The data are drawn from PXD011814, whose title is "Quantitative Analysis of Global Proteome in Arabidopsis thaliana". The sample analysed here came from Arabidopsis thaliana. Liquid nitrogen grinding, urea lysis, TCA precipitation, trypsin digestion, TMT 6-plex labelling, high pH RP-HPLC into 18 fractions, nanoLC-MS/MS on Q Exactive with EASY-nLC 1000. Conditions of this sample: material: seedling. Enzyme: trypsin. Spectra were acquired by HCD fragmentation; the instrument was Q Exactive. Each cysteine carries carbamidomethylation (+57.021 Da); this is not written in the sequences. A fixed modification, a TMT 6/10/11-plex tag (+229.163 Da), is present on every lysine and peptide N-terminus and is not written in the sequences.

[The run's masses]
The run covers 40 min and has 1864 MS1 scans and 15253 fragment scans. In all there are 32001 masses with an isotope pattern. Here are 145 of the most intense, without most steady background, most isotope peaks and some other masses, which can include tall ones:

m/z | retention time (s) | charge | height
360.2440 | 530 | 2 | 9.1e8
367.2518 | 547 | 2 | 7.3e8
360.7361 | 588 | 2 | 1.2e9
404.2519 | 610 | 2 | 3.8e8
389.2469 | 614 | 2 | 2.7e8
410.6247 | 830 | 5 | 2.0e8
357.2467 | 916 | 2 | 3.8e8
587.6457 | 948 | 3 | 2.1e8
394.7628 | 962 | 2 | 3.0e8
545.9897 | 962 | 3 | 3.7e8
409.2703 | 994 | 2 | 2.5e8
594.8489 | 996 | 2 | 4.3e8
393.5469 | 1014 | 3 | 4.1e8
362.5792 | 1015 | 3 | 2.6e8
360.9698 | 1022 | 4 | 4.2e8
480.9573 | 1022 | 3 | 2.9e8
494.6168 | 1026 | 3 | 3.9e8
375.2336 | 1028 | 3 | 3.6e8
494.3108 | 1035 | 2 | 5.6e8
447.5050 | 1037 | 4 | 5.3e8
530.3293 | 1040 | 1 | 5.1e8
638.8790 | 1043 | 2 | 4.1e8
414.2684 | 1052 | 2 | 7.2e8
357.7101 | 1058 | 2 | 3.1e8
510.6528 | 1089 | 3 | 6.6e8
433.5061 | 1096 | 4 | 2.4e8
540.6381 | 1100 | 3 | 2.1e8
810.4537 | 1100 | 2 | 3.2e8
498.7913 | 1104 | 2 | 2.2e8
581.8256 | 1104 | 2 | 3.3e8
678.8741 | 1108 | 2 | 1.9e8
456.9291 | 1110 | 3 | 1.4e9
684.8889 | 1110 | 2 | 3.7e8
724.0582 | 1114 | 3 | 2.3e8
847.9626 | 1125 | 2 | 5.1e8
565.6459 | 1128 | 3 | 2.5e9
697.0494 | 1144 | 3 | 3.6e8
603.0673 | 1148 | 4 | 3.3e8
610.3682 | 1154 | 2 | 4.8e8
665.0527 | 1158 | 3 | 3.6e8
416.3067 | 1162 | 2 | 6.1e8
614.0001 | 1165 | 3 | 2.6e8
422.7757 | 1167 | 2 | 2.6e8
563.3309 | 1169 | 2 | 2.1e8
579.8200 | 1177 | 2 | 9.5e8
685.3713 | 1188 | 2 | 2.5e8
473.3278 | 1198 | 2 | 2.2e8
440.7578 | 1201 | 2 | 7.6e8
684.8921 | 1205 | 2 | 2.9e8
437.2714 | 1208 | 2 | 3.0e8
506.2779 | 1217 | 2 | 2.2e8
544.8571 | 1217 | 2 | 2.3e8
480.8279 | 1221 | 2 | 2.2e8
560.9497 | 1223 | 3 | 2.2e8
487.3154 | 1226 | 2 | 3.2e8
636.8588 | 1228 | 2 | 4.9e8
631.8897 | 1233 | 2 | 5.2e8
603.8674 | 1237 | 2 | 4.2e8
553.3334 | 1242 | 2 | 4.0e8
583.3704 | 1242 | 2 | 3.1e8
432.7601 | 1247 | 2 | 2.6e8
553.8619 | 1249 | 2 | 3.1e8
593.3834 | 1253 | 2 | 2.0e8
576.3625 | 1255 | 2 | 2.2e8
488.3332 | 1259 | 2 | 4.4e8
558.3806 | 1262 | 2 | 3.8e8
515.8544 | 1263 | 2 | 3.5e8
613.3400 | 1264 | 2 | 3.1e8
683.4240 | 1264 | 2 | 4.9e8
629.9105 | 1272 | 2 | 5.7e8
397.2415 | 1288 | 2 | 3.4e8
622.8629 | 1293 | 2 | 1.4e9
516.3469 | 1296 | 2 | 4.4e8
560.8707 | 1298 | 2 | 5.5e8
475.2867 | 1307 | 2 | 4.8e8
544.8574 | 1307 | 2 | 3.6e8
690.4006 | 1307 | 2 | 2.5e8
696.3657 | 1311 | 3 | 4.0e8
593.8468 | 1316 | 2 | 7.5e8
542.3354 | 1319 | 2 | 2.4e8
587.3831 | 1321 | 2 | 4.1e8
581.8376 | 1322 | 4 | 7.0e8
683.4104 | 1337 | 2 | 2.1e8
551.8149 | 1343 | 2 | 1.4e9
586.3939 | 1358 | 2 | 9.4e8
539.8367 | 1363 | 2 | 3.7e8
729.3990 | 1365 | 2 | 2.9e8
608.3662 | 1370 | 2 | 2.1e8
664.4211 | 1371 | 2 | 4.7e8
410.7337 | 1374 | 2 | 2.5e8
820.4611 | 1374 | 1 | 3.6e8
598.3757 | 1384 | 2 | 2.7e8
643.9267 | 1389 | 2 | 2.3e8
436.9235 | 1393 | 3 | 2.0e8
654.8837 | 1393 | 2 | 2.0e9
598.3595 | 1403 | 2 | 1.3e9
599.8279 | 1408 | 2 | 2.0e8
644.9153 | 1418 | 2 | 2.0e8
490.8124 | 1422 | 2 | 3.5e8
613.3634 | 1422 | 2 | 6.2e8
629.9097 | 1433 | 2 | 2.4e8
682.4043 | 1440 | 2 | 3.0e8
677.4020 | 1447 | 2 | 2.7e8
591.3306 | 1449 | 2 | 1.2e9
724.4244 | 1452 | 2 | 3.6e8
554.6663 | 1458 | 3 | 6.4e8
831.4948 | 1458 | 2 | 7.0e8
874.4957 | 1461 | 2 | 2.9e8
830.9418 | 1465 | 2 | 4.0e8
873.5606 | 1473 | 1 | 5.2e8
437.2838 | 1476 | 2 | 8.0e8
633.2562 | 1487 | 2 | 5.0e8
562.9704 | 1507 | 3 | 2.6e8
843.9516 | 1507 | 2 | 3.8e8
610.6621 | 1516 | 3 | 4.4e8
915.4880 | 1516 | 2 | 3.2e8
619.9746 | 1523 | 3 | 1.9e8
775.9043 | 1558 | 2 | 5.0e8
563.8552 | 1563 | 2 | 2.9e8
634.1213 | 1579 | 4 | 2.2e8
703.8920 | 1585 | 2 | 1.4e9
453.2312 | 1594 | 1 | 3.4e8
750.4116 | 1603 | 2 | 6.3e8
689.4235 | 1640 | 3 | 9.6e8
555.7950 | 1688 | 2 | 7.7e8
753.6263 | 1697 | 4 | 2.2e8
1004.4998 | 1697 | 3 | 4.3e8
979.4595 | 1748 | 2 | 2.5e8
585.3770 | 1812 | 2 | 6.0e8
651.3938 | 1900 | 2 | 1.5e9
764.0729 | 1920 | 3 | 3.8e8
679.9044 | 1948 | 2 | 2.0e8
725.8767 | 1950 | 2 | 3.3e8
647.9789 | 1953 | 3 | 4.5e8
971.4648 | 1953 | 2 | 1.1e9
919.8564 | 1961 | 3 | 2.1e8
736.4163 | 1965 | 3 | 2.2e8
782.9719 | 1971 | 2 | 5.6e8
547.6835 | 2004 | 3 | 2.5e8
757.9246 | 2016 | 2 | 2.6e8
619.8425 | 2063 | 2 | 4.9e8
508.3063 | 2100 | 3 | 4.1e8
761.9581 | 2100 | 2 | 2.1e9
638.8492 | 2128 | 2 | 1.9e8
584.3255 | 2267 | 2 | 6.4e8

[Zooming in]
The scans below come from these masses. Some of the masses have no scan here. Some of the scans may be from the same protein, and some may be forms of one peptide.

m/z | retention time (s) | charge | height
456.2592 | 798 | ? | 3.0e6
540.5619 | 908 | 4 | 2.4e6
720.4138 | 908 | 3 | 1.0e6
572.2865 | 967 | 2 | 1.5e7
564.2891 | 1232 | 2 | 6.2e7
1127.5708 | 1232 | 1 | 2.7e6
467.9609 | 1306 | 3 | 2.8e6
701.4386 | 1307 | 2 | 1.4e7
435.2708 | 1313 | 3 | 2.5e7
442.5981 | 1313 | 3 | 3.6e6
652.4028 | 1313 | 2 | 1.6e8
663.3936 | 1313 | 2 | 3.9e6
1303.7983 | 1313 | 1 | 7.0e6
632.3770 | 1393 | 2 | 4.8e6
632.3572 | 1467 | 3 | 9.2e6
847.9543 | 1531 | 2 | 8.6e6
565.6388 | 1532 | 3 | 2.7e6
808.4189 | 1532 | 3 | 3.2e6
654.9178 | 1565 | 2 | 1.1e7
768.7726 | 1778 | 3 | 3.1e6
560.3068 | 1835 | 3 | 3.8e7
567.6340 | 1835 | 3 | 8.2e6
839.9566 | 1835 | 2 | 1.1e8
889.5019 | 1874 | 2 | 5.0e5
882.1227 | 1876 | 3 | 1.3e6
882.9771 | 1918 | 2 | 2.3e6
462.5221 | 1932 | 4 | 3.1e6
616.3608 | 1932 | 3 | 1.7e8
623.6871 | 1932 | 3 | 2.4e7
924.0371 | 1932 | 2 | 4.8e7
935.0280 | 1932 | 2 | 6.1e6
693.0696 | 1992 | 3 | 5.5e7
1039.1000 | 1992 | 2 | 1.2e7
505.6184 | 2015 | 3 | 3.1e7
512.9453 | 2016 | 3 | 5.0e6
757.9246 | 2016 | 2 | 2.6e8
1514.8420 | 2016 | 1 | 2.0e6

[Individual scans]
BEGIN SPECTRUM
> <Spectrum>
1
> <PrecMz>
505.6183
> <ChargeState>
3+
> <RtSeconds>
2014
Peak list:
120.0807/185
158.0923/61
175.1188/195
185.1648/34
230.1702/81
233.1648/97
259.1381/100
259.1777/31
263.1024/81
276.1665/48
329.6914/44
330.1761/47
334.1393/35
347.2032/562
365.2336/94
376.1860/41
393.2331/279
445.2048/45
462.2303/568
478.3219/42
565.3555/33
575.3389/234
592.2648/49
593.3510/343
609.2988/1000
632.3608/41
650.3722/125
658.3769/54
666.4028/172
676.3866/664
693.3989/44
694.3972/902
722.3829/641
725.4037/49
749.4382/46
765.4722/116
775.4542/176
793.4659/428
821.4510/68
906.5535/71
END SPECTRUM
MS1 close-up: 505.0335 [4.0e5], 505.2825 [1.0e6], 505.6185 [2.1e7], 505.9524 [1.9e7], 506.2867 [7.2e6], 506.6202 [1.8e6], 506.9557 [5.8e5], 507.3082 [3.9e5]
Identified fragments:
Imm-F 120.0807
y1-NH3 158.0923
y1 175.1188
whole tag 230.1702
y2-NH3 259.1381
int. FD 263.1024
y2 276.1665
y3-NH3 330.1761
int. FDA 334.1393
y3 347.2032
int. LFD 376.1860
b1 393.2331
y4-NH3 445.2048
y4 462.2303
a2 478.3219
a3 565.3555
b3-H2O 575.3389
b3 593.3510
y5 609.2988
a4 666.4028
b4-H2O 676.3866
b4 694.3972
y6 722.3829
a5 765.4722
b5-H2O 775.4542
b5 793.4659
y7 821.4510
b6 906.5535
Possible sequences:
- YLSTVLFDATR [0.99]
Source protein: Cysteine synthase 1 (OASA1, P47998)

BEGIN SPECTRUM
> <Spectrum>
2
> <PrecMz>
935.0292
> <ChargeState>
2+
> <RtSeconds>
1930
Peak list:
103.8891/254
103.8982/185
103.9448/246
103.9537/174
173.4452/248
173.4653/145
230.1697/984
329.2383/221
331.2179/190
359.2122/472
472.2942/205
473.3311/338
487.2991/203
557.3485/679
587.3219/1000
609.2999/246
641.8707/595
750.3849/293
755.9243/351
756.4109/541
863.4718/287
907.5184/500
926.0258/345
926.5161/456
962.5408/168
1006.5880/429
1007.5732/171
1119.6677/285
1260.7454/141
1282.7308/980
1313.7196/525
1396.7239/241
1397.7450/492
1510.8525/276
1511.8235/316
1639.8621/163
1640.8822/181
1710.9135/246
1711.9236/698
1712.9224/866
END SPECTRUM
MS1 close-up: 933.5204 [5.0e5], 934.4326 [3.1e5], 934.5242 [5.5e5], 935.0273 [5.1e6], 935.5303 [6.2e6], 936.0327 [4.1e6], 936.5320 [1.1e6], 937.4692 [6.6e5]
Identified fragments: nothing assigned
Possible sequences: no confident match

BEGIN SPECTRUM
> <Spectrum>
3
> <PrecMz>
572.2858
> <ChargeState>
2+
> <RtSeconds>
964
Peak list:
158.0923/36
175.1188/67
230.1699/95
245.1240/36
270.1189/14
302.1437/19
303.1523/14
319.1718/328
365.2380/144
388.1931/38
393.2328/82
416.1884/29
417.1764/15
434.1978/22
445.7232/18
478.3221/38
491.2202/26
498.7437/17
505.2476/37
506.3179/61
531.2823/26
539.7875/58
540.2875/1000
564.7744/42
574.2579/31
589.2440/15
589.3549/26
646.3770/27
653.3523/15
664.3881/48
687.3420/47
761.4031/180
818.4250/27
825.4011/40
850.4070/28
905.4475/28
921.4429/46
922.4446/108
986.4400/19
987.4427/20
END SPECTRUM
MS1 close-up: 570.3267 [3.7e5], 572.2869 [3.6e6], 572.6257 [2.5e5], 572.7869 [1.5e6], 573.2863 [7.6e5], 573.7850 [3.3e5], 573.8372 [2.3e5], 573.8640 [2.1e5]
Identified fragments:
y1-NH3 158.0923
y1 175.1188
whole tag 230.1699
y2-NH3 245.1240
y3-NH3 302.1437
y3 319.1718
a1 365.2380
b1 393.2328
y4-H2O 416.1884
y4-NH3 417.1764
y4 434.1978
a2 478.3221
y5 491.2202
b2 506.3179
precursor-CH4SO++ 540.2875
y6-CH4SO 574.2579
b3-CH4SO 589.3549
b4-CH4SO 646.3770
b3 653.3523
y7-CH4SO 687.3420
b5-CH4SO 761.4031
b6-CH4SO 818.4250
b5 825.4011
Possible sequences:
- YLM[+15.9949]GN[+0.9840]GSR [0.99]
Source protein: Phosphoglycerate kinase 3, cytosolic (PGK3, Q9SAJ4)

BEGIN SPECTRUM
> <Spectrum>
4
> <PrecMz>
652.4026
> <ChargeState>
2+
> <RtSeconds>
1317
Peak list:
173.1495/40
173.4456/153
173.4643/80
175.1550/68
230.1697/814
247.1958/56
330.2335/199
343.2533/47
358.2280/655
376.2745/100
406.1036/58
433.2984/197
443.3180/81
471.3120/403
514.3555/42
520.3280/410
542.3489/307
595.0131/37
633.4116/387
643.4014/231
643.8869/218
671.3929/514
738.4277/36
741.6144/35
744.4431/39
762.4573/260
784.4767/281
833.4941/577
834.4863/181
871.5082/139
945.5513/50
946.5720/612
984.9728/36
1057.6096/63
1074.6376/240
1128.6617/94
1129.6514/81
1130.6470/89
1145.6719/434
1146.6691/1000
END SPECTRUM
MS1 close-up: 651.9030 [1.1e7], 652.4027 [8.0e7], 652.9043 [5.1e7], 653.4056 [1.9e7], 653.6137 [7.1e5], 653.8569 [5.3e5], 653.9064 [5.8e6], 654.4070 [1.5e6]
Identified fragments:
whole tag 230.1697
a1 330.2335
b1 358.2280
y1 376.2745
y2 433.2984
a2 443.3180
b2 471.3120
a3 514.3555
y3 520.3280
b3 542.3489
y4 633.4116
precursor-H2O++ 643.4014
precursor-NH3++ 643.8869
b4 671.3929
y5-H2O 744.4431
y5 762.4573
b5 784.4767
y6 833.4941
b6 871.5082
y7 946.5720
Possible sequences:
- QLAELSGK [0.99]
Source protein: Phosphoglycerate kinase 3, cytosolic (PGK3, Q9SAJ4)

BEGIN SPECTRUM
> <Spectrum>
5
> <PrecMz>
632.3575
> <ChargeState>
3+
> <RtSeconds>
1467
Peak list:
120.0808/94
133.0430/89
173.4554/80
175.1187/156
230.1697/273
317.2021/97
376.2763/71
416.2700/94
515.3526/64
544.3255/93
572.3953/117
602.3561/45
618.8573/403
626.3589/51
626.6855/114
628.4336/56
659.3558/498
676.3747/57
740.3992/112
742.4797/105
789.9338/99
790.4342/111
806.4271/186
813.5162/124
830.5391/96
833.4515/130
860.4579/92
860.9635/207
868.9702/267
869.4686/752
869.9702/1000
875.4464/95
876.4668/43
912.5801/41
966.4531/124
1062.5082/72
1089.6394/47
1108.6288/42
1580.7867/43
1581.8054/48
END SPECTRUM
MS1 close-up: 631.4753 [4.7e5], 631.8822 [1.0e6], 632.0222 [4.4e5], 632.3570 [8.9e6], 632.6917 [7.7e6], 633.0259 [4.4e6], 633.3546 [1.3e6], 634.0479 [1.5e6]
Identified fragments:
Imm-F 120.0808
Imm-C(cam) 133.0430
y1 175.1187
whole tag 230.1697
b1 317.2021
b2 416.2700
y2-NH3 515.3526
b3 544.3255
y8++ 618.8573
precursor-H2O+++ 626.3589
precursor-NH3+++ 626.6855
y3-NH3 628.4336
b4 659.3558
y9++ 676.3747
y10++ 740.3992
y4-NH3 742.4797
y11++ 789.9338
y11++ isotope 790.4342
b5 806.4271
y5-NH3 813.5162
y5 830.5391
y6-NH3 912.5801
b6 966.4531
y7 1089.6394
Possible sequences:
- SVQDFCVANLKR [0.99]
Source protein: Germin-like protein subfamily 3 member 1 (GLP1, P94040)

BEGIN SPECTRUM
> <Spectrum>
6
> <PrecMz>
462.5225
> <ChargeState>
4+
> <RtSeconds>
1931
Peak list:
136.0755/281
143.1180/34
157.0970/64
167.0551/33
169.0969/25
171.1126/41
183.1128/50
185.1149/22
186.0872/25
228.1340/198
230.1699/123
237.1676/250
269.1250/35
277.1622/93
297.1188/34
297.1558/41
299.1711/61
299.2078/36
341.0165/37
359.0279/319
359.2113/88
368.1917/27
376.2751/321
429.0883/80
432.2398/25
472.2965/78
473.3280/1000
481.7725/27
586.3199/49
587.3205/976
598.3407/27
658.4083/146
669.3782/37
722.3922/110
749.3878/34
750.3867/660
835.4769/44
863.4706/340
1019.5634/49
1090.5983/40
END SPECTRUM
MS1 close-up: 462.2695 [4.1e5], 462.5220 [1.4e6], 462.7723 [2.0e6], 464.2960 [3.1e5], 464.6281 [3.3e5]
Identified fragments:
Imm-Y 136.0755
int. AV-CO 143.1180
int. VG 157.0970
int. AV 171.1126
int. AN 186.0872
int. VGA 228.1340
whole tag 230.1699
y2++ 237.1676
int. GAVA 299.1711
b1 359.2113
y1 376.2751
b2 472.2965
y2 473.3280
b3 587.3205
y4 658.4083
a4 722.3922
b4 750.3867
a5 835.4769
b5 863.4706
b7 1019.5634
b8 1090.5983
Possible sequences:
- ELDYLVGAVANPK [0.99]
Source protein: Phosphoglycerate kinase 3, cytosolic (PGK3, Q9SAJ4)

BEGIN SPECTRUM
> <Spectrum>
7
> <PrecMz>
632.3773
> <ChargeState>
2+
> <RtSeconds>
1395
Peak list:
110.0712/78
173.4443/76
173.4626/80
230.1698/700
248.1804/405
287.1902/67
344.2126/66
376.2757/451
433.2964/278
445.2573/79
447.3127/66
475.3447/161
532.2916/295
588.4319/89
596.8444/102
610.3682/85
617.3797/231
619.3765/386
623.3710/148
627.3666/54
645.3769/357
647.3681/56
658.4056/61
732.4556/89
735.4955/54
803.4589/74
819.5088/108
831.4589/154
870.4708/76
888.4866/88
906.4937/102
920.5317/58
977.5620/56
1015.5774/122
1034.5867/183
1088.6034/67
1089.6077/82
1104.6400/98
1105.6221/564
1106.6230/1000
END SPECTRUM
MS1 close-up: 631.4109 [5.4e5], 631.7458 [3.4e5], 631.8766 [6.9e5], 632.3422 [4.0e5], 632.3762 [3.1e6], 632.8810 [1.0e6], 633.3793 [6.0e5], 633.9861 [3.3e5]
Identified fragments:
whole tag 230.1698
b1 287.1902
b2 344.2126
y1 376.2757
y2 433.2964
b3 445.2573
b4 532.2916
a5 617.3797
y3 619.3765
precursor-H2O++ 623.3710
b5-H2O 627.3666
b5 645.3769
y4 732.4556
a6 803.4589
b6 831.4589
b7-H2O 870.4708
b7 888.4866
y6 920.5317
y7 977.5620
Possible sequences:
- GGTSIWGK [0.99]
Source protein: Peptidyl-prolyl cis-trans isomerase CYP18-1 (CYP18-1, Q9LPC7)

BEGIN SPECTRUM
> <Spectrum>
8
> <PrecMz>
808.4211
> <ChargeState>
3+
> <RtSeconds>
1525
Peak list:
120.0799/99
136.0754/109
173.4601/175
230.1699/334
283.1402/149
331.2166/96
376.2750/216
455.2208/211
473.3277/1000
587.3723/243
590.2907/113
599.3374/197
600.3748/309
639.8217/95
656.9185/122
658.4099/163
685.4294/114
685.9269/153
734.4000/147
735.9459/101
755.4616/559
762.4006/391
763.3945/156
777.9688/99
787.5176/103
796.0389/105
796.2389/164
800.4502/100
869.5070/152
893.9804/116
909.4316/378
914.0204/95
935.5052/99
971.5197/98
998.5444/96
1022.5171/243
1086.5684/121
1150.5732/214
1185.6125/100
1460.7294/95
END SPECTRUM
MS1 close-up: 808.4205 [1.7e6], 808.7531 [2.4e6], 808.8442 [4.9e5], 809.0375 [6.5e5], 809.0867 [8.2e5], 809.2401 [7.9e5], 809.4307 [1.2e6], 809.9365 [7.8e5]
Identified fragments:
Imm-F 120.0799
Imm-Y 136.0754
whole tag 230.1699
int. NPA 283.1402
b1 331.2166
y1 376.2750
y2 473.3277
y3 587.3723
b4 599.3374
y4 658.4099
a5 734.4000
y5 755.4616
b5 762.4006
y6 869.5070
b6 909.4316
y7 998.5444
b7 1022.5171
b8 1150.5732
Possible sequences:
- TPNGYM[+15.9949]LQQFENPANPK [0.99]
Source protein: Cysteine synthase 1 (OASA1, P47998) (or a close relative)

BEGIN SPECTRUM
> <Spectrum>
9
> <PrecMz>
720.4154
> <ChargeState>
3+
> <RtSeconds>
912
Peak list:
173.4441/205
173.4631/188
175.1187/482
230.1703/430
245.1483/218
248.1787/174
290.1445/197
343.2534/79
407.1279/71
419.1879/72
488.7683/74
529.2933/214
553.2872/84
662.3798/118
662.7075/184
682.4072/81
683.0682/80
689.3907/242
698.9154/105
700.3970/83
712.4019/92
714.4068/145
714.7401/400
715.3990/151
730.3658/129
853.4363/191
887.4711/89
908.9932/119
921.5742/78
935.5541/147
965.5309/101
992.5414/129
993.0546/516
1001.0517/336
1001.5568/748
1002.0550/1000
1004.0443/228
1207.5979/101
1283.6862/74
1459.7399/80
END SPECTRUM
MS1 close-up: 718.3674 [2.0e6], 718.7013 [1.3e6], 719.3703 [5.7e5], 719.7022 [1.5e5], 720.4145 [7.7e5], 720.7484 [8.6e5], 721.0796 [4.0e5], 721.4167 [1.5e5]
Identified fragments:
y1 175.1187
whole tag 230.1703
y2 290.1445
b1 343.2534
y3 419.1879
y6++ 488.7683
y7++ 553.2872
precursor-H2O+++ 714.4068
precursor-NH3+++ 714.7401
y10++ 730.3658
y11++ 908.9932
b10++ 935.5541
b11++ 993.0546
y10 1459.7399
Possible sequences:
- LKPQEEKAEEDR [0.99]
Source protein: 26S proteasome regulatory subunit 4 homolog A (RPT2A, Q9SZD4) (or a close relative)

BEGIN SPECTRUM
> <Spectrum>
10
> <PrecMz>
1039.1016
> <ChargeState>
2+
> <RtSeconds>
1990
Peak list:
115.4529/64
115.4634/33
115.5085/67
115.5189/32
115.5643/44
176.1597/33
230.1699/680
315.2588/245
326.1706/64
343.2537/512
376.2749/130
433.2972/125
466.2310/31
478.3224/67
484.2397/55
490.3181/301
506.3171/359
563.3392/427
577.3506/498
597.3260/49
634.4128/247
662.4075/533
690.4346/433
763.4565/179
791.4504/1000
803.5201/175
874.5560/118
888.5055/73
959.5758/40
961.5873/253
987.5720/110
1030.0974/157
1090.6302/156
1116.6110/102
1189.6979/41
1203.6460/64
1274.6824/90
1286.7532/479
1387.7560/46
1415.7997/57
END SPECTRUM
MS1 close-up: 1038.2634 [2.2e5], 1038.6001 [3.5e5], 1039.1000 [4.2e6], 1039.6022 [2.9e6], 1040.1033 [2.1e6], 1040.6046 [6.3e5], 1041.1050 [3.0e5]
Identified fragments:
whole tag 230.1699
a1 315.2588
int. VEP 326.1706
b1 343.2537
y1 376.2749
y2 433.2972
a2 478.3224
int. PVESA 484.2397
y3 490.3181
b2 506.3171
b3 563.3392
y4 577.3506
int. PVESAI 597.3260
a4 634.4128
b4 662.4075
y5 690.4346
a5 763.4565
b5 791.4504
y6 803.5201
y7 874.5560
b6 888.5055
a7 959.5758
y8 961.5873
b7 987.5720
precursor-H2O++ 1030.0974
y9 1090.6302
b8 1116.6110
y10 1189.6979
b9 1203.6460
b10 1274.6824
y11 1286.7532
b11 1387.7560
y12 1415.7997
Possible sequences:
- LYGVEPVESAILSGGK [0.99]
Source protein: Cysteine synthase 1 (OASA1, P47998)

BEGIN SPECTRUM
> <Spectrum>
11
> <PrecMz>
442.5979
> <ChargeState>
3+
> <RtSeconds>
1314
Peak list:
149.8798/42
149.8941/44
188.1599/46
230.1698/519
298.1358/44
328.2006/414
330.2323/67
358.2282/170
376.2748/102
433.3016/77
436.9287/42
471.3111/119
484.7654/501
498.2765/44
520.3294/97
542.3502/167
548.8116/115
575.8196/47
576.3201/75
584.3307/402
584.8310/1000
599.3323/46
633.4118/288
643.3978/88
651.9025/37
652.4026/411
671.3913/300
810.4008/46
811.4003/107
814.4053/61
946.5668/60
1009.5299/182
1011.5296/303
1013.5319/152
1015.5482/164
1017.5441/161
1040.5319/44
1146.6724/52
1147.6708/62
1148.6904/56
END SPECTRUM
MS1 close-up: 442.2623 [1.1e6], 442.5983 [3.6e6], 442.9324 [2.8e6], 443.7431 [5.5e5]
Relative to scan 4, the neutral mass is about 21.98 Da heavier. Shared peaks include scan 4's b1, b2, b3, y1, y2, y3 and y4.
Identified fragments:
whole tag 230.1698
a1 330.2323
b1 358.2282
y1 376.2748
y2 433.3016
precursor-NH3+++ 436.9287
b2 471.3111
y3 520.3294
b3 542.3502
y4 633.4118
Possible sequences:
- QLAELSGK and a sodium ion in place of a proton (+21.982 Da), position not fixed by the fragments [0.90]
Source protein: Phosphoglycerate kinase 3, cytosolic (PGK3, Q9SAJ4)

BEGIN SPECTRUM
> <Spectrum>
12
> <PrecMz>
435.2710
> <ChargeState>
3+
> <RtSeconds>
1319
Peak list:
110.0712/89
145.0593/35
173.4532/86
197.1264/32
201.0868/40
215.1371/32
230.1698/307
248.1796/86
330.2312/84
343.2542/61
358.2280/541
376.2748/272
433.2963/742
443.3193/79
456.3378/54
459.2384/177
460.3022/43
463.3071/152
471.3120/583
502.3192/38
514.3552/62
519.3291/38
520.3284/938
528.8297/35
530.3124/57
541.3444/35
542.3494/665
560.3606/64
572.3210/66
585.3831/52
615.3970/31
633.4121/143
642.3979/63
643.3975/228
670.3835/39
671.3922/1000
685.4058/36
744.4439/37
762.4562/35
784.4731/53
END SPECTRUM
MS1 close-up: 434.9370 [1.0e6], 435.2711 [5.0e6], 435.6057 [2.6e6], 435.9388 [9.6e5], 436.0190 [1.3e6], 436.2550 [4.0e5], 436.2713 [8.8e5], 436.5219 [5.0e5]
The same neutral mass as scan 4, at another charge and at about the same time. The peaks in common include that scan's b3, b4, b5, y1, y2, y3, y4 and y5.
Identified fragments:
int. SG 145.0593
int. AE 201.0868
whole tag 230.1698
a1 330.2312
b1 358.2280
y1 376.2748
y2 433.2963
a2 443.3193
b2 471.3120
y3-H2O 502.3192
a3 514.3552
y3 520.3284
b3 542.3494
y4-H2O 615.3970
y4 633.4121
a4 643.3975
b4 671.3922
y5-H2O 744.4439
y5 762.4562
b5 784.4731
Possible sequences:
- QLAELSGK [0.99]
Source protein: Phosphoglycerate kinase 3, cytosolic (PGK3, Q9SAJ4)

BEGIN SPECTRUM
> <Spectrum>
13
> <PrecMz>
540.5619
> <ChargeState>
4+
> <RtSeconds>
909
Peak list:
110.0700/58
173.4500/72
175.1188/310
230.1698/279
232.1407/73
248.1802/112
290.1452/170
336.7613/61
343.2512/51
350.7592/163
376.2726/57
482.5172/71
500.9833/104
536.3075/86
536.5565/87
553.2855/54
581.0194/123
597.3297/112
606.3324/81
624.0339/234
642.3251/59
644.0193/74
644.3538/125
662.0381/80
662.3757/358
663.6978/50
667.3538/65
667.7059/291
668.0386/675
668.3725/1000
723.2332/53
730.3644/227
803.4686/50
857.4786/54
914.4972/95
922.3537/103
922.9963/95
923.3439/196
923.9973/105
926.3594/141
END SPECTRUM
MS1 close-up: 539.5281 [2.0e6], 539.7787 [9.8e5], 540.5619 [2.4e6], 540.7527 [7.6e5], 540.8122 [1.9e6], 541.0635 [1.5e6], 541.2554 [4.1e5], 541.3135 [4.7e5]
The same neutral mass as scan 9, in a different charge state and at about the same time. Recurring here: that scan's b1, y1, y2, y7++ and y10++.
Identified fragments:
y1 175.1188
whole tag 230.1698
y2 290.1452
b1 343.2512
b2++ 350.7592
precursor-NH3++++ 536.3075
precursor-NH3++++ isotope 536.5565
y7++ 553.2855
b9+++ 581.0194
y11+++ 606.3324
b10+++ 624.0339
b11+++ 662.3757
y10++ 730.3644
Possible sequences:
- LKPQEEKAEEDR [0.99]
Source protein: 26S proteasome regulatory subunit 4 homolog A (RPT2A, Q9SZD4) (or a close relative)

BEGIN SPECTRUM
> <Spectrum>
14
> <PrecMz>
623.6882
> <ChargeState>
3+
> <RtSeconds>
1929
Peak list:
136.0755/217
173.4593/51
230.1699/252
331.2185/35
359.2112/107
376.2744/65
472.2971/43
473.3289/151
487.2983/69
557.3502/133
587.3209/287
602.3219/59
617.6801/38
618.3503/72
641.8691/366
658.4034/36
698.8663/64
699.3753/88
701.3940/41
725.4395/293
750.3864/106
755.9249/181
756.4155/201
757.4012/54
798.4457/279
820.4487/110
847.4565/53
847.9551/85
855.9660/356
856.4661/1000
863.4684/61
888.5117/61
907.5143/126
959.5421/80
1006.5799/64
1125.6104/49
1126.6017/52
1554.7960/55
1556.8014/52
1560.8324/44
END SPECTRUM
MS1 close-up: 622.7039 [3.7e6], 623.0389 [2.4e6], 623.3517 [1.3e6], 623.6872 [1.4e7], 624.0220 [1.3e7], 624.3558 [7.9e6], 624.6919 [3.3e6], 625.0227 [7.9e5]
Identified fragments: nothing assigned
Possible sequences: no confident match

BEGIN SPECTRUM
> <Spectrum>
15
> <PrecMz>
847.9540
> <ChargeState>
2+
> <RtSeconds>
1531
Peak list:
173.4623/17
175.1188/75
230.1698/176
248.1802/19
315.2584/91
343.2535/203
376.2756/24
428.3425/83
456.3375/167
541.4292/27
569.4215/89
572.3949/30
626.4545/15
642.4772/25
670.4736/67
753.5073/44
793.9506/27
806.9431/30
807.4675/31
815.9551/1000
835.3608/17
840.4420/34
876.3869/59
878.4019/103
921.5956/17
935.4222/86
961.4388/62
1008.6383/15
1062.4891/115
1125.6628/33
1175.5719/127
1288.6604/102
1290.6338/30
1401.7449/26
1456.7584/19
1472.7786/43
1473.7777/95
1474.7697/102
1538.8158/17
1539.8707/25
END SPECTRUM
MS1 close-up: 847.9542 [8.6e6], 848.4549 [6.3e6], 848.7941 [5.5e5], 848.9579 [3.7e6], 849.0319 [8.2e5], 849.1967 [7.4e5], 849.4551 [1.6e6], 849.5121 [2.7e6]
Identified fragments:
y1 175.1188
whole tag 230.1698
a1 315.2584
b1 343.2535
a2 428.3425
b2 456.3375
a3 541.4292
b3 569.4215
a4 642.4772
b4 670.4736
b5-CH4SO 753.5073
precursor-CH4SO++ 815.9551
y8 878.4019
b7-CH4SO 921.5956
y9-CH4SO 961.4388
y10-CH4SO 1062.4891
y11-CH4SO 1175.5719
y12-CH4SO 1288.6604
Possible sequences:
- LIITM[+15.9949]PASMSTER [0.95]
Source protein: Cysteine synthase 1 (OASA1, P47998)

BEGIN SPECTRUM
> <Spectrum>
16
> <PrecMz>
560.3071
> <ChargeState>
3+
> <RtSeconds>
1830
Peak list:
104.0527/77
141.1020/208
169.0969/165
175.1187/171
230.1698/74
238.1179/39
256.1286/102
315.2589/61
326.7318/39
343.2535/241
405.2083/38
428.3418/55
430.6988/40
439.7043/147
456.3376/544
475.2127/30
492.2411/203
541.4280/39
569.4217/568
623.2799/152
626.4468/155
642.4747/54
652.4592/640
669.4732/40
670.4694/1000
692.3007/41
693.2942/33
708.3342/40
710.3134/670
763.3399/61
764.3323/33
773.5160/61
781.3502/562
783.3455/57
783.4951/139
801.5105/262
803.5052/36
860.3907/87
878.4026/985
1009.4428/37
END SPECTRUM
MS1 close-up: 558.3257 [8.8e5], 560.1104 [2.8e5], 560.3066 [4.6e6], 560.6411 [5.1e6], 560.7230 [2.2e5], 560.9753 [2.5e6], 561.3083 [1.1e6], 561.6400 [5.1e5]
Against scan 15, this peptide measures about 15.99 Da lighter. Recurring here: scan 15's b1, b2, b3, b4, y1 and y8.
Identified fragments:
Imm-M 104.0527
int. PA-CO 141.1020
int. PA 169.0969
y1 175.1187
whole tag 230.1698
int. PAS-H2O 238.1179
int. PAS 256.1286
a1 315.2589
b1 343.2535
y3 405.2083
a2 428.3418
y8-H2O++ 430.6988
y8++ 439.7043
b2 456.3376
y4-NH3 475.2127
y4 492.2411
a3 541.4280
b3 569.4217
y5 623.2799
a4 642.4747
b4-H2O 652.4592
b4 670.4694
y6-H2O 692.3007
y6 710.3134
y7-H2O 763.3399
a5 773.5160
y7 781.3502
b5-H2O 783.4951
b5 801.5105
y8-H2O 860.3907
y8 878.4026
y9 1009.4428
Possible sequences:
- LIITMPASMSTER [0.99]
Source protein: Cysteine synthase 1 (OASA1, P47998)

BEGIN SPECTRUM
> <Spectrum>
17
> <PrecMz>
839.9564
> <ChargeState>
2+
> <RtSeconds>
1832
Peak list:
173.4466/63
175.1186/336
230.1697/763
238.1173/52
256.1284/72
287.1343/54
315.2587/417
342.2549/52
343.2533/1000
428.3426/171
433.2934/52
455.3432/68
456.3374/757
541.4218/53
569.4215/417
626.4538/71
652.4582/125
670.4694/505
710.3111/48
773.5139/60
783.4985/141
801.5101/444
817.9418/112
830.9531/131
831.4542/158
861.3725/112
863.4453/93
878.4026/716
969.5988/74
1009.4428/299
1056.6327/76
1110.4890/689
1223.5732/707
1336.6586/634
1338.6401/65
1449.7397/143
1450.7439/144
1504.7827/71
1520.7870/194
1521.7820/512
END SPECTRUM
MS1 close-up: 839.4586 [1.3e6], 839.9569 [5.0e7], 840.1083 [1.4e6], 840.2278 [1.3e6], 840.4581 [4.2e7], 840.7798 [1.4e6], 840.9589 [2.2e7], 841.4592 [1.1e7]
Same neutral mass as scan 16, at another charge and at about the same time. Shared peaks include that scan's b2, b3, b4, b5, y1, y6, y8 and y9.
Identified fragments:
y1 175.1186
whole tag 230.1697
int. PAS-H2O 238.1173
int. PAS 256.1284
y2-NH3 287.1343
a1 315.2587
b1 343.2533
a2 428.3426
b2 456.3374
a3 541.4218
b3 569.4215
b4-H2O 652.4582
b4 670.4694
y6 710.3111
a5 773.5139
b5-H2O 783.4985
b5 801.5101
precursor-H2O++ 830.9531
precursor-H2O++ isotope 831.4542
y8-NH3 861.3725
y8 878.4026
b7 969.5988
y9 1009.4428
b8 1056.6327
y10 1110.4890
y11 1223.5732
y12 1336.6586
b12 1504.7827
Possible sequences:
- LIITMPASMSTER [0.99]
Source protein: Cysteine synthase 1 (OASA1, P47998)

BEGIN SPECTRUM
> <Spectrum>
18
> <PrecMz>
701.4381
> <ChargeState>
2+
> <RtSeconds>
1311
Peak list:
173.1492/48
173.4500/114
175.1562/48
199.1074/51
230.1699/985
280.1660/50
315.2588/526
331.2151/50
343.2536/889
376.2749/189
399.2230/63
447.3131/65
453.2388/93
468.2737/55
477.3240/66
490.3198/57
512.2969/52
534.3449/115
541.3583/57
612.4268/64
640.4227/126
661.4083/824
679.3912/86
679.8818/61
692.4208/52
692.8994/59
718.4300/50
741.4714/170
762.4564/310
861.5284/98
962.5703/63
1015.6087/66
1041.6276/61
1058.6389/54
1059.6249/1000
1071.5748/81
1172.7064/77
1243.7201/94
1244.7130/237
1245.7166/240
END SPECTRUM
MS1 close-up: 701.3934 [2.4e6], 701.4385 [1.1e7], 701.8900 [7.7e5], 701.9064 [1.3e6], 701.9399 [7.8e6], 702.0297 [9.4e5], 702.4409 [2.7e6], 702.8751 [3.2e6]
Identified fragments:
int. PT 199.1074
whole tag 230.1699
a1 315.2588
b1 343.2536
y1 376.2749
int. PTVT 399.2230
y2 477.3240
b3 541.3583
a4 612.4268
b4 640.4227
y4 661.4083
b5 741.4714
y5 762.4564
y6 861.5284
y7 962.5703
y8 1059.6249
Possible sequences:
- LPTVTPSTK [0.99]
Source protein: 26S proteasome regulatory subunit 4 homolog A (RPT2A, Q9SZD4) (or a close relative)

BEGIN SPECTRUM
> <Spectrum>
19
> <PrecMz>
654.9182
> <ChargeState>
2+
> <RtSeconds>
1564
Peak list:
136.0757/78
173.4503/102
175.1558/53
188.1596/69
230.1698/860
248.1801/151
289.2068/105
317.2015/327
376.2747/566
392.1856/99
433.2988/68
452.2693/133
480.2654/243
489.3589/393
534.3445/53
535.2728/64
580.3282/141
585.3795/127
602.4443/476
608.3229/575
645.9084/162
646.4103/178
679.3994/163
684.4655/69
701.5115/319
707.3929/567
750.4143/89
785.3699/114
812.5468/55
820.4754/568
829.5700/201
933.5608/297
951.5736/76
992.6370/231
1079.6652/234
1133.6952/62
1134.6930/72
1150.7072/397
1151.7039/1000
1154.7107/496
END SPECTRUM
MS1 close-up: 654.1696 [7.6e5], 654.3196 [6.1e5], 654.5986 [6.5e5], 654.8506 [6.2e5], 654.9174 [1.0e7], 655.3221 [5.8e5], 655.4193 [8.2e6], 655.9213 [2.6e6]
Identified fragments:
Imm-Y 136.0757
whole tag 230.1698
a1 289.2068
b1 317.2015
y1 376.2747
a2 452.2693
b2 480.2654
y2 489.3589
a3 580.3282
y3 602.4443
b3 608.3229
precursor-H2O++ 645.9084
precursor-NH3++ 646.4103
a4 679.3994
y4 701.5115
b4 707.3929
y5-NH3 812.5468
b5 820.4754
y5 829.5700
b6 933.5608
y6 992.6370
Possible sequences:
- SYQVLLK [0.99]
Source protein: Protein MITOFERRINLIKE 1, chloroplastic (MFL1, Q9FHX2)

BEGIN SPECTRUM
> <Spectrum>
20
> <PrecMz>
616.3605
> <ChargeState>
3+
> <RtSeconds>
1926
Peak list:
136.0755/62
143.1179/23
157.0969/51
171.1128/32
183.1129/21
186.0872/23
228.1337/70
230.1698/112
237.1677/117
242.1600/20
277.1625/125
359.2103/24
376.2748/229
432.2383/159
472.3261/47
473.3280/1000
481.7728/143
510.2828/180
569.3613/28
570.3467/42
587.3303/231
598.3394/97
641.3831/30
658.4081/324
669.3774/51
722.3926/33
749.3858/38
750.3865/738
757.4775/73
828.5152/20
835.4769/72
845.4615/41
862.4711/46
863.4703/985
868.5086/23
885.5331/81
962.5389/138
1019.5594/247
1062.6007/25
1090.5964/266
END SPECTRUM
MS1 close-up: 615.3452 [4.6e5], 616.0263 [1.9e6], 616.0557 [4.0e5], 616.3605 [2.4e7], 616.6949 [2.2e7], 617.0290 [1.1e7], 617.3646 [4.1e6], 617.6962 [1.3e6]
Same neutral mass as scan 6, at another charge and at about the same time. Shared peaks include scan 6's b4, b5, b7, b8, y1, y2, y2++ and y4.
Identified fragments:
Imm-Y 136.0755
int. AV-CO 143.1179
int. VG 157.0969
int. AV 171.1128
int. AN 186.0872
int. VGA 228.1337
whole tag 230.1698
y2++ 237.1677
b1 359.2103
y1 376.2748
y2 473.3280
y3-H2O 569.3613
y3-NH3 570.3467
y4-NH3 641.3831
y4 658.4081
a4 722.3926
b4 750.3865
y5 757.4775
y6 828.5152
a5 835.4769
b5-H2O 845.4615
b5 863.4703
y7-NH3 868.5086
y7 885.5331
b6 962.5389
b7 1019.5594
a8 1062.6007
b8 1090.5964
Possible sequences:
- ELDYLVGAVANPK [0.99]
Source protein: Phosphoglycerate kinase 3, cytosolic (PGK3, Q9SAJ4)

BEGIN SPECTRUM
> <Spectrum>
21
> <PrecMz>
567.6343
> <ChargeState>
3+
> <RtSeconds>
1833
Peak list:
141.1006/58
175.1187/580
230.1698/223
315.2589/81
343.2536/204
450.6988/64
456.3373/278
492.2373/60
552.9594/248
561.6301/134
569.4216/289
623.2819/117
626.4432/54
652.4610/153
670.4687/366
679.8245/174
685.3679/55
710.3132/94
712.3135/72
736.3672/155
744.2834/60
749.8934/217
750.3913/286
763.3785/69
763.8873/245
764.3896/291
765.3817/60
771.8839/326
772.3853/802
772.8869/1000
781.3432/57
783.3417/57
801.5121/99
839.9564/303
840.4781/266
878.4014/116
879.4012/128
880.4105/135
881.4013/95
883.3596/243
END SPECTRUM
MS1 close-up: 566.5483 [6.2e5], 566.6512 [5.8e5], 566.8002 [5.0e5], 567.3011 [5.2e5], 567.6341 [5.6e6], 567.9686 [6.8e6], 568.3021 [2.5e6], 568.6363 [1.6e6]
Identified fragments: nothing assigned
Possible sequences: unassigned

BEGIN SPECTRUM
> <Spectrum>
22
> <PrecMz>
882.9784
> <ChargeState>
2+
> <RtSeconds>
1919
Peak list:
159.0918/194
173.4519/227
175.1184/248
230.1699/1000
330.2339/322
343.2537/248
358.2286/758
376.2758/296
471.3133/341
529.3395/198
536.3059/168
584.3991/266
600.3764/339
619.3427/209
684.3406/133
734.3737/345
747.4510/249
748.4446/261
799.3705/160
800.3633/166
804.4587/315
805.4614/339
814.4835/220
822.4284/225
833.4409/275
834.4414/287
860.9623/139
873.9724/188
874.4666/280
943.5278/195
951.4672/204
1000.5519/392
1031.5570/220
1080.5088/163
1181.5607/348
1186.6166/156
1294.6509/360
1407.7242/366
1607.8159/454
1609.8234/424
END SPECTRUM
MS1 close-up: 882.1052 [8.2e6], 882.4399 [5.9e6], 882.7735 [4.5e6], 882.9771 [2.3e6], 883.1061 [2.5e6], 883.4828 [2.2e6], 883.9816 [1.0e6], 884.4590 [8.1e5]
Identified fragments:
Imm-W 159.0918
y1 175.1184
whole tag 230.1699
a1 330.2339
b1 358.2286
b2 471.3133
b3 584.3991
b5 814.4835
y7 822.4284
precursor-H2O++ 873.9724
precursor-NH3++ 874.4666
b6 943.5278
y8 951.4672
b7 1000.5519
y9 1080.5088
y10 1181.5607
b8 1186.6166
y11 1294.6509
y12 1407.7242
Possible sequences:
- QILTEEGWVGFTR [0.99]
Source protein: Protein MITOFERRINLIKE 1, chloroplastic (MFL1, Q9FHX2)

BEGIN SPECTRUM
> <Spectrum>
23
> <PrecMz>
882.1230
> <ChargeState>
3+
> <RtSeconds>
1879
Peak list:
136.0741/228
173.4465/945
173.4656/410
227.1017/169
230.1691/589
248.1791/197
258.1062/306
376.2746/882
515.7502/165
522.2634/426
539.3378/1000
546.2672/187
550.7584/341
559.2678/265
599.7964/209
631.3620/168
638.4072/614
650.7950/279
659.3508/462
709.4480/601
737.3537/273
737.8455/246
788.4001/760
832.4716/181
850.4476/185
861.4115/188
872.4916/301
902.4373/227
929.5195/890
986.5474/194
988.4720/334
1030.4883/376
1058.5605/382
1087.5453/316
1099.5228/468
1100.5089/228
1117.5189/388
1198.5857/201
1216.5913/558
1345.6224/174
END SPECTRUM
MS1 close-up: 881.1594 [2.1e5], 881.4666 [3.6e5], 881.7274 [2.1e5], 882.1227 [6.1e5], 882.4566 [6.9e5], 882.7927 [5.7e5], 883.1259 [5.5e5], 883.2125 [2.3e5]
Identified fragments:
Imm-Y 136.0741
whole tag 230.1691
int. QE 258.1062
y1 376.2746
y2 539.3378
b4 546.2672
y3 638.4072
b5 659.3508
y4 709.4480
b6 788.4001
y5 872.4916
b7 902.4373
y6 929.5195
b8 1030.4883
y7 1058.5605
b9-H2O 1099.5228
b9-NH3 1100.5089
b9 1117.5189
b10-H2O 1198.5857
b10 1216.5913
Possible sequences:
- DSGGIENQSVQELEGYAVYK [0.99]
Source protein: SNAP25 homologous protein SNAP33 (SNAP33, Q9S7P9)

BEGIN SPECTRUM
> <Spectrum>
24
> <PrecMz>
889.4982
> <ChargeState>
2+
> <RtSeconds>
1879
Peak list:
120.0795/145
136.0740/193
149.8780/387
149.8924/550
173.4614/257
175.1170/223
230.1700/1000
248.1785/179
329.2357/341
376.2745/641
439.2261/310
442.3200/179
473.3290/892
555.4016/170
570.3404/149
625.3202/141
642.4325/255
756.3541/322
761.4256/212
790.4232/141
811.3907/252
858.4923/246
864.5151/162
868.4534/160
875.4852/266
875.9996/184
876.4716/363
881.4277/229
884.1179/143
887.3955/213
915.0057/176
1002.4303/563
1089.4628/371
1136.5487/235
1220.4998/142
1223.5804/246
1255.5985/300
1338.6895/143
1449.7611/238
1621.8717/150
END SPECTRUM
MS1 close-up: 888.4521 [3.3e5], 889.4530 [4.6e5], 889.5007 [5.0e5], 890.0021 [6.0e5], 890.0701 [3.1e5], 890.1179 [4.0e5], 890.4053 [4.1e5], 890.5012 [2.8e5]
Identified fragments:
Imm-Y 136.0740
y1 175.1170
whole tag 230.1700
b1 329.2357
y3 439.2261
b2 442.3200
b3 555.4016
b4 642.4325
y7 811.3907
y10 1136.5487
y11 1223.5804
Possible sequences:
- VILSPIDSVADTYR [0.99]
Source protein: Vacuolar protein sorting-associated protein 53 A (VPS53, Q0WQF4)

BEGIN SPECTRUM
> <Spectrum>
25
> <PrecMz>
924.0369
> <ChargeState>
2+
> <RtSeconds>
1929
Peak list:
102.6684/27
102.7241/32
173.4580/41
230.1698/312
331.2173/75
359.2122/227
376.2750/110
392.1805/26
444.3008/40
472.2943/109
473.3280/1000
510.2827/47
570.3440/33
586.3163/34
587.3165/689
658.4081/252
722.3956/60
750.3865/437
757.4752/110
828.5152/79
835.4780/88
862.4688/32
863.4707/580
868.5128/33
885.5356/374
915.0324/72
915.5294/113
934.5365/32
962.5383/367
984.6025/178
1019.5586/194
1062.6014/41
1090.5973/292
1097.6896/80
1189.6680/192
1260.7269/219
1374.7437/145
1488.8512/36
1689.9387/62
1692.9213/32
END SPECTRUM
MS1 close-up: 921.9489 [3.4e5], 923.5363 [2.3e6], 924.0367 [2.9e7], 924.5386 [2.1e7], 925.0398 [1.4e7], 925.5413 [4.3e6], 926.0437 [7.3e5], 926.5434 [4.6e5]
Same neutral mass as scan 20, at another charge and at about the same time. Shared peaks include scan 20's b7, b8, y1, y2, y4, y5, y6 and y7.
Identified fragments:
whole tag 230.1698
a1 331.2173
b1 359.2122
y1 376.2750
int. LDY 392.1805
a2 444.3008
b2 472.2943
y2 473.3280
y3-NH3 570.3440
y4 658.4081
a4 722.3956
b4 750.3865
y5 757.4752
y6 828.5152
a5 835.4780
b5 863.4707
y7-NH3 868.5128
y7 885.5356
precursor-H2O++ 915.0324
precursor-NH3++ 915.5294
b6 962.5383
y8 984.6025
b7 1019.5586
a8 1062.6014
b8 1090.5973
y9 1097.6896
b9 1189.6680
b11 1374.7437
y12 1488.8512
Possible sequences:
- ELDYLVGAVANPK [0.99]
Source protein: Phosphoglycerate kinase 3, cytosolic (PGK3, Q9SAJ4)

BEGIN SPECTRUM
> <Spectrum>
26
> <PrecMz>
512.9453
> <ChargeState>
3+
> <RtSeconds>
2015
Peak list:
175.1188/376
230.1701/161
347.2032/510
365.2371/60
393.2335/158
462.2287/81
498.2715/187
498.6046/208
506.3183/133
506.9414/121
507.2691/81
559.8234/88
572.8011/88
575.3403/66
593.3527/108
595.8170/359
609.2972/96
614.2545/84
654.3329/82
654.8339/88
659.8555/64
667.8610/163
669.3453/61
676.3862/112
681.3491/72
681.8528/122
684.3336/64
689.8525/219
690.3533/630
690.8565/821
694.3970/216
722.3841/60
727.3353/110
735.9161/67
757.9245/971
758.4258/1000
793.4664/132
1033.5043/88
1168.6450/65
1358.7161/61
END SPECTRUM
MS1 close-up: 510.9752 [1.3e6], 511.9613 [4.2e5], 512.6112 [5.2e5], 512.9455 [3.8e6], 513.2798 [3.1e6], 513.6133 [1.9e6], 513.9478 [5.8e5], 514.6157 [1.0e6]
Identified fragments: nothing assigned
Possible sequences: no confident match

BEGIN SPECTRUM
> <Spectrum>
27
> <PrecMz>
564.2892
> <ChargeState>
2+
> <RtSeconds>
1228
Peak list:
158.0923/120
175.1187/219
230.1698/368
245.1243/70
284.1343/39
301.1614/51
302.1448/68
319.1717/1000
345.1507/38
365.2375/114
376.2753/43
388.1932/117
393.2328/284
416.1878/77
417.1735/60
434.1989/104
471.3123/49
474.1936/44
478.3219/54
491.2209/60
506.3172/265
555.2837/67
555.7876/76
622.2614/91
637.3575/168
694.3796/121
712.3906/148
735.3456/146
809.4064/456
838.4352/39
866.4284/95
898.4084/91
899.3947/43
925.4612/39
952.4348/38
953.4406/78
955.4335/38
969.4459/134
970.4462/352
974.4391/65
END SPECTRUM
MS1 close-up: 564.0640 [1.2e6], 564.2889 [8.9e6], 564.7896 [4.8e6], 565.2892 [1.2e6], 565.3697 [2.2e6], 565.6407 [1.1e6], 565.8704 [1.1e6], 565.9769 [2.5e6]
Compared with scan 3, the neutral mass is about 15.99 Da lighter. Shared peaks include that scan's b1, b2, y1, y3, y4 and y5. Moved by the same mass: that scan's b3 to 637.3575, b5 to 809.4064.
Identified fragments:
y1-NH3 158.0923
y1 175.1187
whole tag 230.1698
y2-NH3 245.1243
y3-H2O 301.1614
y3-NH3 302.1448
y3 319.1717
a1 365.2375
b1 393.2328
y4-H2O 416.1878
y4-NH3 417.1735
y4 434.1989
y5-NH3 474.1936
a2 478.3219
y5 491.2209
b2 506.3172
precursor-H2O++ 555.2837
precursor-H2O++ isotope 555.7876
y6 622.2614
b3 637.3575
b4 694.3796
y7 735.3456
b5 809.4064
a6 838.4352
b6 866.4284
Possible sequences:
- YLMGN[+0.9840]GSR [0.99]
Source protein: Phosphoglycerate kinase 3, cytosolic (PGK3, Q9SAJ4)

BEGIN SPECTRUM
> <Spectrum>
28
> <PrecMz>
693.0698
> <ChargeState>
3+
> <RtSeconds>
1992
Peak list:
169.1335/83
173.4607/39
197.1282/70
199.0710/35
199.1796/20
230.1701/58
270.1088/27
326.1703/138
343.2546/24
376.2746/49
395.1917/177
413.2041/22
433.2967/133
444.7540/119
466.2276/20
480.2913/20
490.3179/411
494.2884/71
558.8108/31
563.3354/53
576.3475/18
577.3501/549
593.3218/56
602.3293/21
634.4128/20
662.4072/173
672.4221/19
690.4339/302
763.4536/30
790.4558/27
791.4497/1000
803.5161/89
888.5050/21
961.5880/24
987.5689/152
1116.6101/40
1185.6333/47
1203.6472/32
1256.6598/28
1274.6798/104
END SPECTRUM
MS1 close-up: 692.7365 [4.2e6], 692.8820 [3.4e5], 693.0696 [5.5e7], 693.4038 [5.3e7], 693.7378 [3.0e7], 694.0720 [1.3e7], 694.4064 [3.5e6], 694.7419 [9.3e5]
Same neutral mass as scan 10, in a different charge state and at about the same time. Recurring here: scan 10's b10, y1, y2, y3, y4, y5, y6 and y8.
Identified fragments:
int. PV-CO 169.1335
int. PV 197.1282
whole tag 230.1701
int. VEP 326.1703
b1 343.2546
y1 376.2746
int. PVES 413.2041
y2 433.2967
y3 490.3179
b3 563.3354
y4 577.3501
a4 634.4128
b4 662.4072
y5-H2O 672.4221
y5 690.4339
a5 763.4536
b5 791.4497
y6 803.5161
b6 888.5050
y8 961.5880
b7 987.5689
b8 1116.6101
b9-H2O 1185.6333
b9 1203.6472
b10-H2O 1256.6598
b10 1274.6798
Possible sequences:
- LYGVEPVESAILSGGK [0.99]
Source protein: Cysteine synthase 1 (OASA1, P47998)

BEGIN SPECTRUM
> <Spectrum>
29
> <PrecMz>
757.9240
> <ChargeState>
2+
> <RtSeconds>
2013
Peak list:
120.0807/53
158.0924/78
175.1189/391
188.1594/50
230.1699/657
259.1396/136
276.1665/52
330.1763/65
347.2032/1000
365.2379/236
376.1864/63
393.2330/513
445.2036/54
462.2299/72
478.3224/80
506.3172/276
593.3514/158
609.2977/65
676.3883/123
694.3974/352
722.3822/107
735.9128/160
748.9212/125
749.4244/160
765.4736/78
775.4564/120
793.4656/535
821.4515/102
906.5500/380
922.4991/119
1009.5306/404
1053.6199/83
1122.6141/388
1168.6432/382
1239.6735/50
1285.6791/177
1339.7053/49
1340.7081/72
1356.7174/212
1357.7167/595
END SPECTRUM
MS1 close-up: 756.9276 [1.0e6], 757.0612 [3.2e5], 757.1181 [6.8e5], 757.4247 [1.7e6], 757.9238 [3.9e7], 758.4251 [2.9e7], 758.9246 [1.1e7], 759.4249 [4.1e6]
The same neutral mass as scan 1, at another charge and at about the same time. Shared peaks include scan 1's b6, y1, y2, y3, y4, y5, y6 and y7.
Identified fragments:
Imm-F 120.0807
y1-NH3 158.0924
y1 175.1189
whole tag 230.1699
y2-NH3 259.1396
y2 276.1665
y3-NH3 330.1763
y3 347.2032
a1 365.2379
int. LFD 376.1864
b1 393.2330
y4-NH3 445.2036
y4 462.2299
a2 478.3224
b2 506.3172
b3 593.3514
y5 609.2977
b4-H2O 676.3883
b4 694.3974
y6 722.3822
precursor-H2O++ 748.9212
precursor-H2O++ isotope 749.4244
a5 765.4736
b5-H2O 775.4564
b5 793.4656
y7 821.4515
b6 906.5500
y8 922.4991
y9 1009.5306
b7 1053.6199
y10 1122.6141
b8 1168.6432
b9 1239.6735
Possible sequences:
- YLSTVLFDATR [0.99]
Source protein: Cysteine synthase 1 (OASA1, P47998)

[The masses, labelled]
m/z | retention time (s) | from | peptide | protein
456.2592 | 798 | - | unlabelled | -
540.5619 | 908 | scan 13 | LKPQEEKAEEDR | RPT2A (or a close relative)
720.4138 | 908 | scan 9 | LKPQEEKAEEDR | RPT2A (or a close relative)
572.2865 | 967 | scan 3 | YLM[+15.9949]GN[+0.9840]GSR | PGK3
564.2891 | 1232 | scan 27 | YLMGN[+0.9840]GSR | PGK3
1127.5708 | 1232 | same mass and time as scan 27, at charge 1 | YLMGN[+0.9840]GSR | PGK3
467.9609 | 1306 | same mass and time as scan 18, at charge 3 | LPTVTPSTK | RPT2A (or a close relative)
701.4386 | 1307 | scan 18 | LPTVTPSTK | RPT2A (or a close relative)
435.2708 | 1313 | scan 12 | QLAELSGK | PGK3
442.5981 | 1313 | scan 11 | QLAELSGK with a sodium ion in place of a proton (+21.982 Da); the site is not settled | PGK3
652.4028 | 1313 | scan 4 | QLAELSGK | PGK3
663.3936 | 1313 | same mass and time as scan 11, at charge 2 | QLAELSGK plus a sodium ion in place of a proton (+21.982 Da), site not determined | PGK3
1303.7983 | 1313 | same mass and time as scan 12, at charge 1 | QLAELSGK | PGK3
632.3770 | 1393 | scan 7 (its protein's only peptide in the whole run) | GGTSIWGK | CYP18-1 (rests on one peptide)
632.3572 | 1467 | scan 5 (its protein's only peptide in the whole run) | SVQDFCVANLKR | GLP1 (rests on one peptide)
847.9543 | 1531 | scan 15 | LIITM[+15.9949]PASMSTER | OASA1
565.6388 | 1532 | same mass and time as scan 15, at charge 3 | LIITM[+15.9949]PASMSTER | OASA1
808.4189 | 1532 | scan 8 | TPNGYM[+15.9949]LQQFENPANPK | OASA1 (or a close relative)
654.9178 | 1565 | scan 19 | SYQVLLK | MFL1
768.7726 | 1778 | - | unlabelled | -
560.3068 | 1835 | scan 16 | LIITMPASMSTER | OASA1
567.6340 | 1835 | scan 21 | unlabelled | -
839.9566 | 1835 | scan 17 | LIITMPASMSTER | OASA1
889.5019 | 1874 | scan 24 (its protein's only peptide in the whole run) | VILSPIDSVADTYR | VPS53 (rests on one peptide)
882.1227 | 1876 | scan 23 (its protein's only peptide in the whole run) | DSGGIENQSVQELEGYAVYK | SNAP33 (rests on one peptide)
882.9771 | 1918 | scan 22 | QILTEEGWVGFTR | MFL1
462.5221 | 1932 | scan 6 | ELDYLVGAVANPK | PGK3
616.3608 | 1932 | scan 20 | ELDYLVGAVANPK | PGK3
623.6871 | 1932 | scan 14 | unlabelled | -
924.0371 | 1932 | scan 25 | ELDYLVGAVANPK | PGK3
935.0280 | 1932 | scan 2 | unlabelled | -
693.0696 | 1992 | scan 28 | LYGVEPVESAILSGGK | OASA1
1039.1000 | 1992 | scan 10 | LYGVEPVESAILSGGK | OASA1
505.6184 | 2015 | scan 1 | YLSTVLFDATR | OASA1
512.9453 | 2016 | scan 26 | unlabelled | -
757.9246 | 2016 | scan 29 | YLSTVLFDATR | OASA1
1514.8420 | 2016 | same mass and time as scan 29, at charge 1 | YLSTVLFDATR | OASA1

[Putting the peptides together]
- Scans 1, 8, 10, 15, 16, 17, 28 and 29: 4 peptides of Cysteine synthase 1 (OASA1, P47998). These scans cover residues 93-105, 139-155, 202-217 and 302-312 of its 322 residues. 1 of the peptides could also come from a close relative.
- Scans 3, 4, 6, 11, 12, 20, 25 and 27: 3 peptides of Phosphoglycerate kinase 3, cytosolic (PGK3, Q9SAJ4). These scans cover residues 51-58, 179-191 and 342-349 of its 401 residues.
- Scans 9, 13 and 18: 2 peptides of 26S proteasome regulatory subunit 4 homolog A (RPT2A, Q9SZD4). These scans cover residues 52-60 and 88-99 of its 443 residues. Each could also come from a close relative.
- Scans 19 and 22: 2 peptides of Protein MITOFERRINLIKE 1, chloroplastic (MFL1, Q9FHX2). These scans cover residues 244-250 and 354-366 of its 412 residues.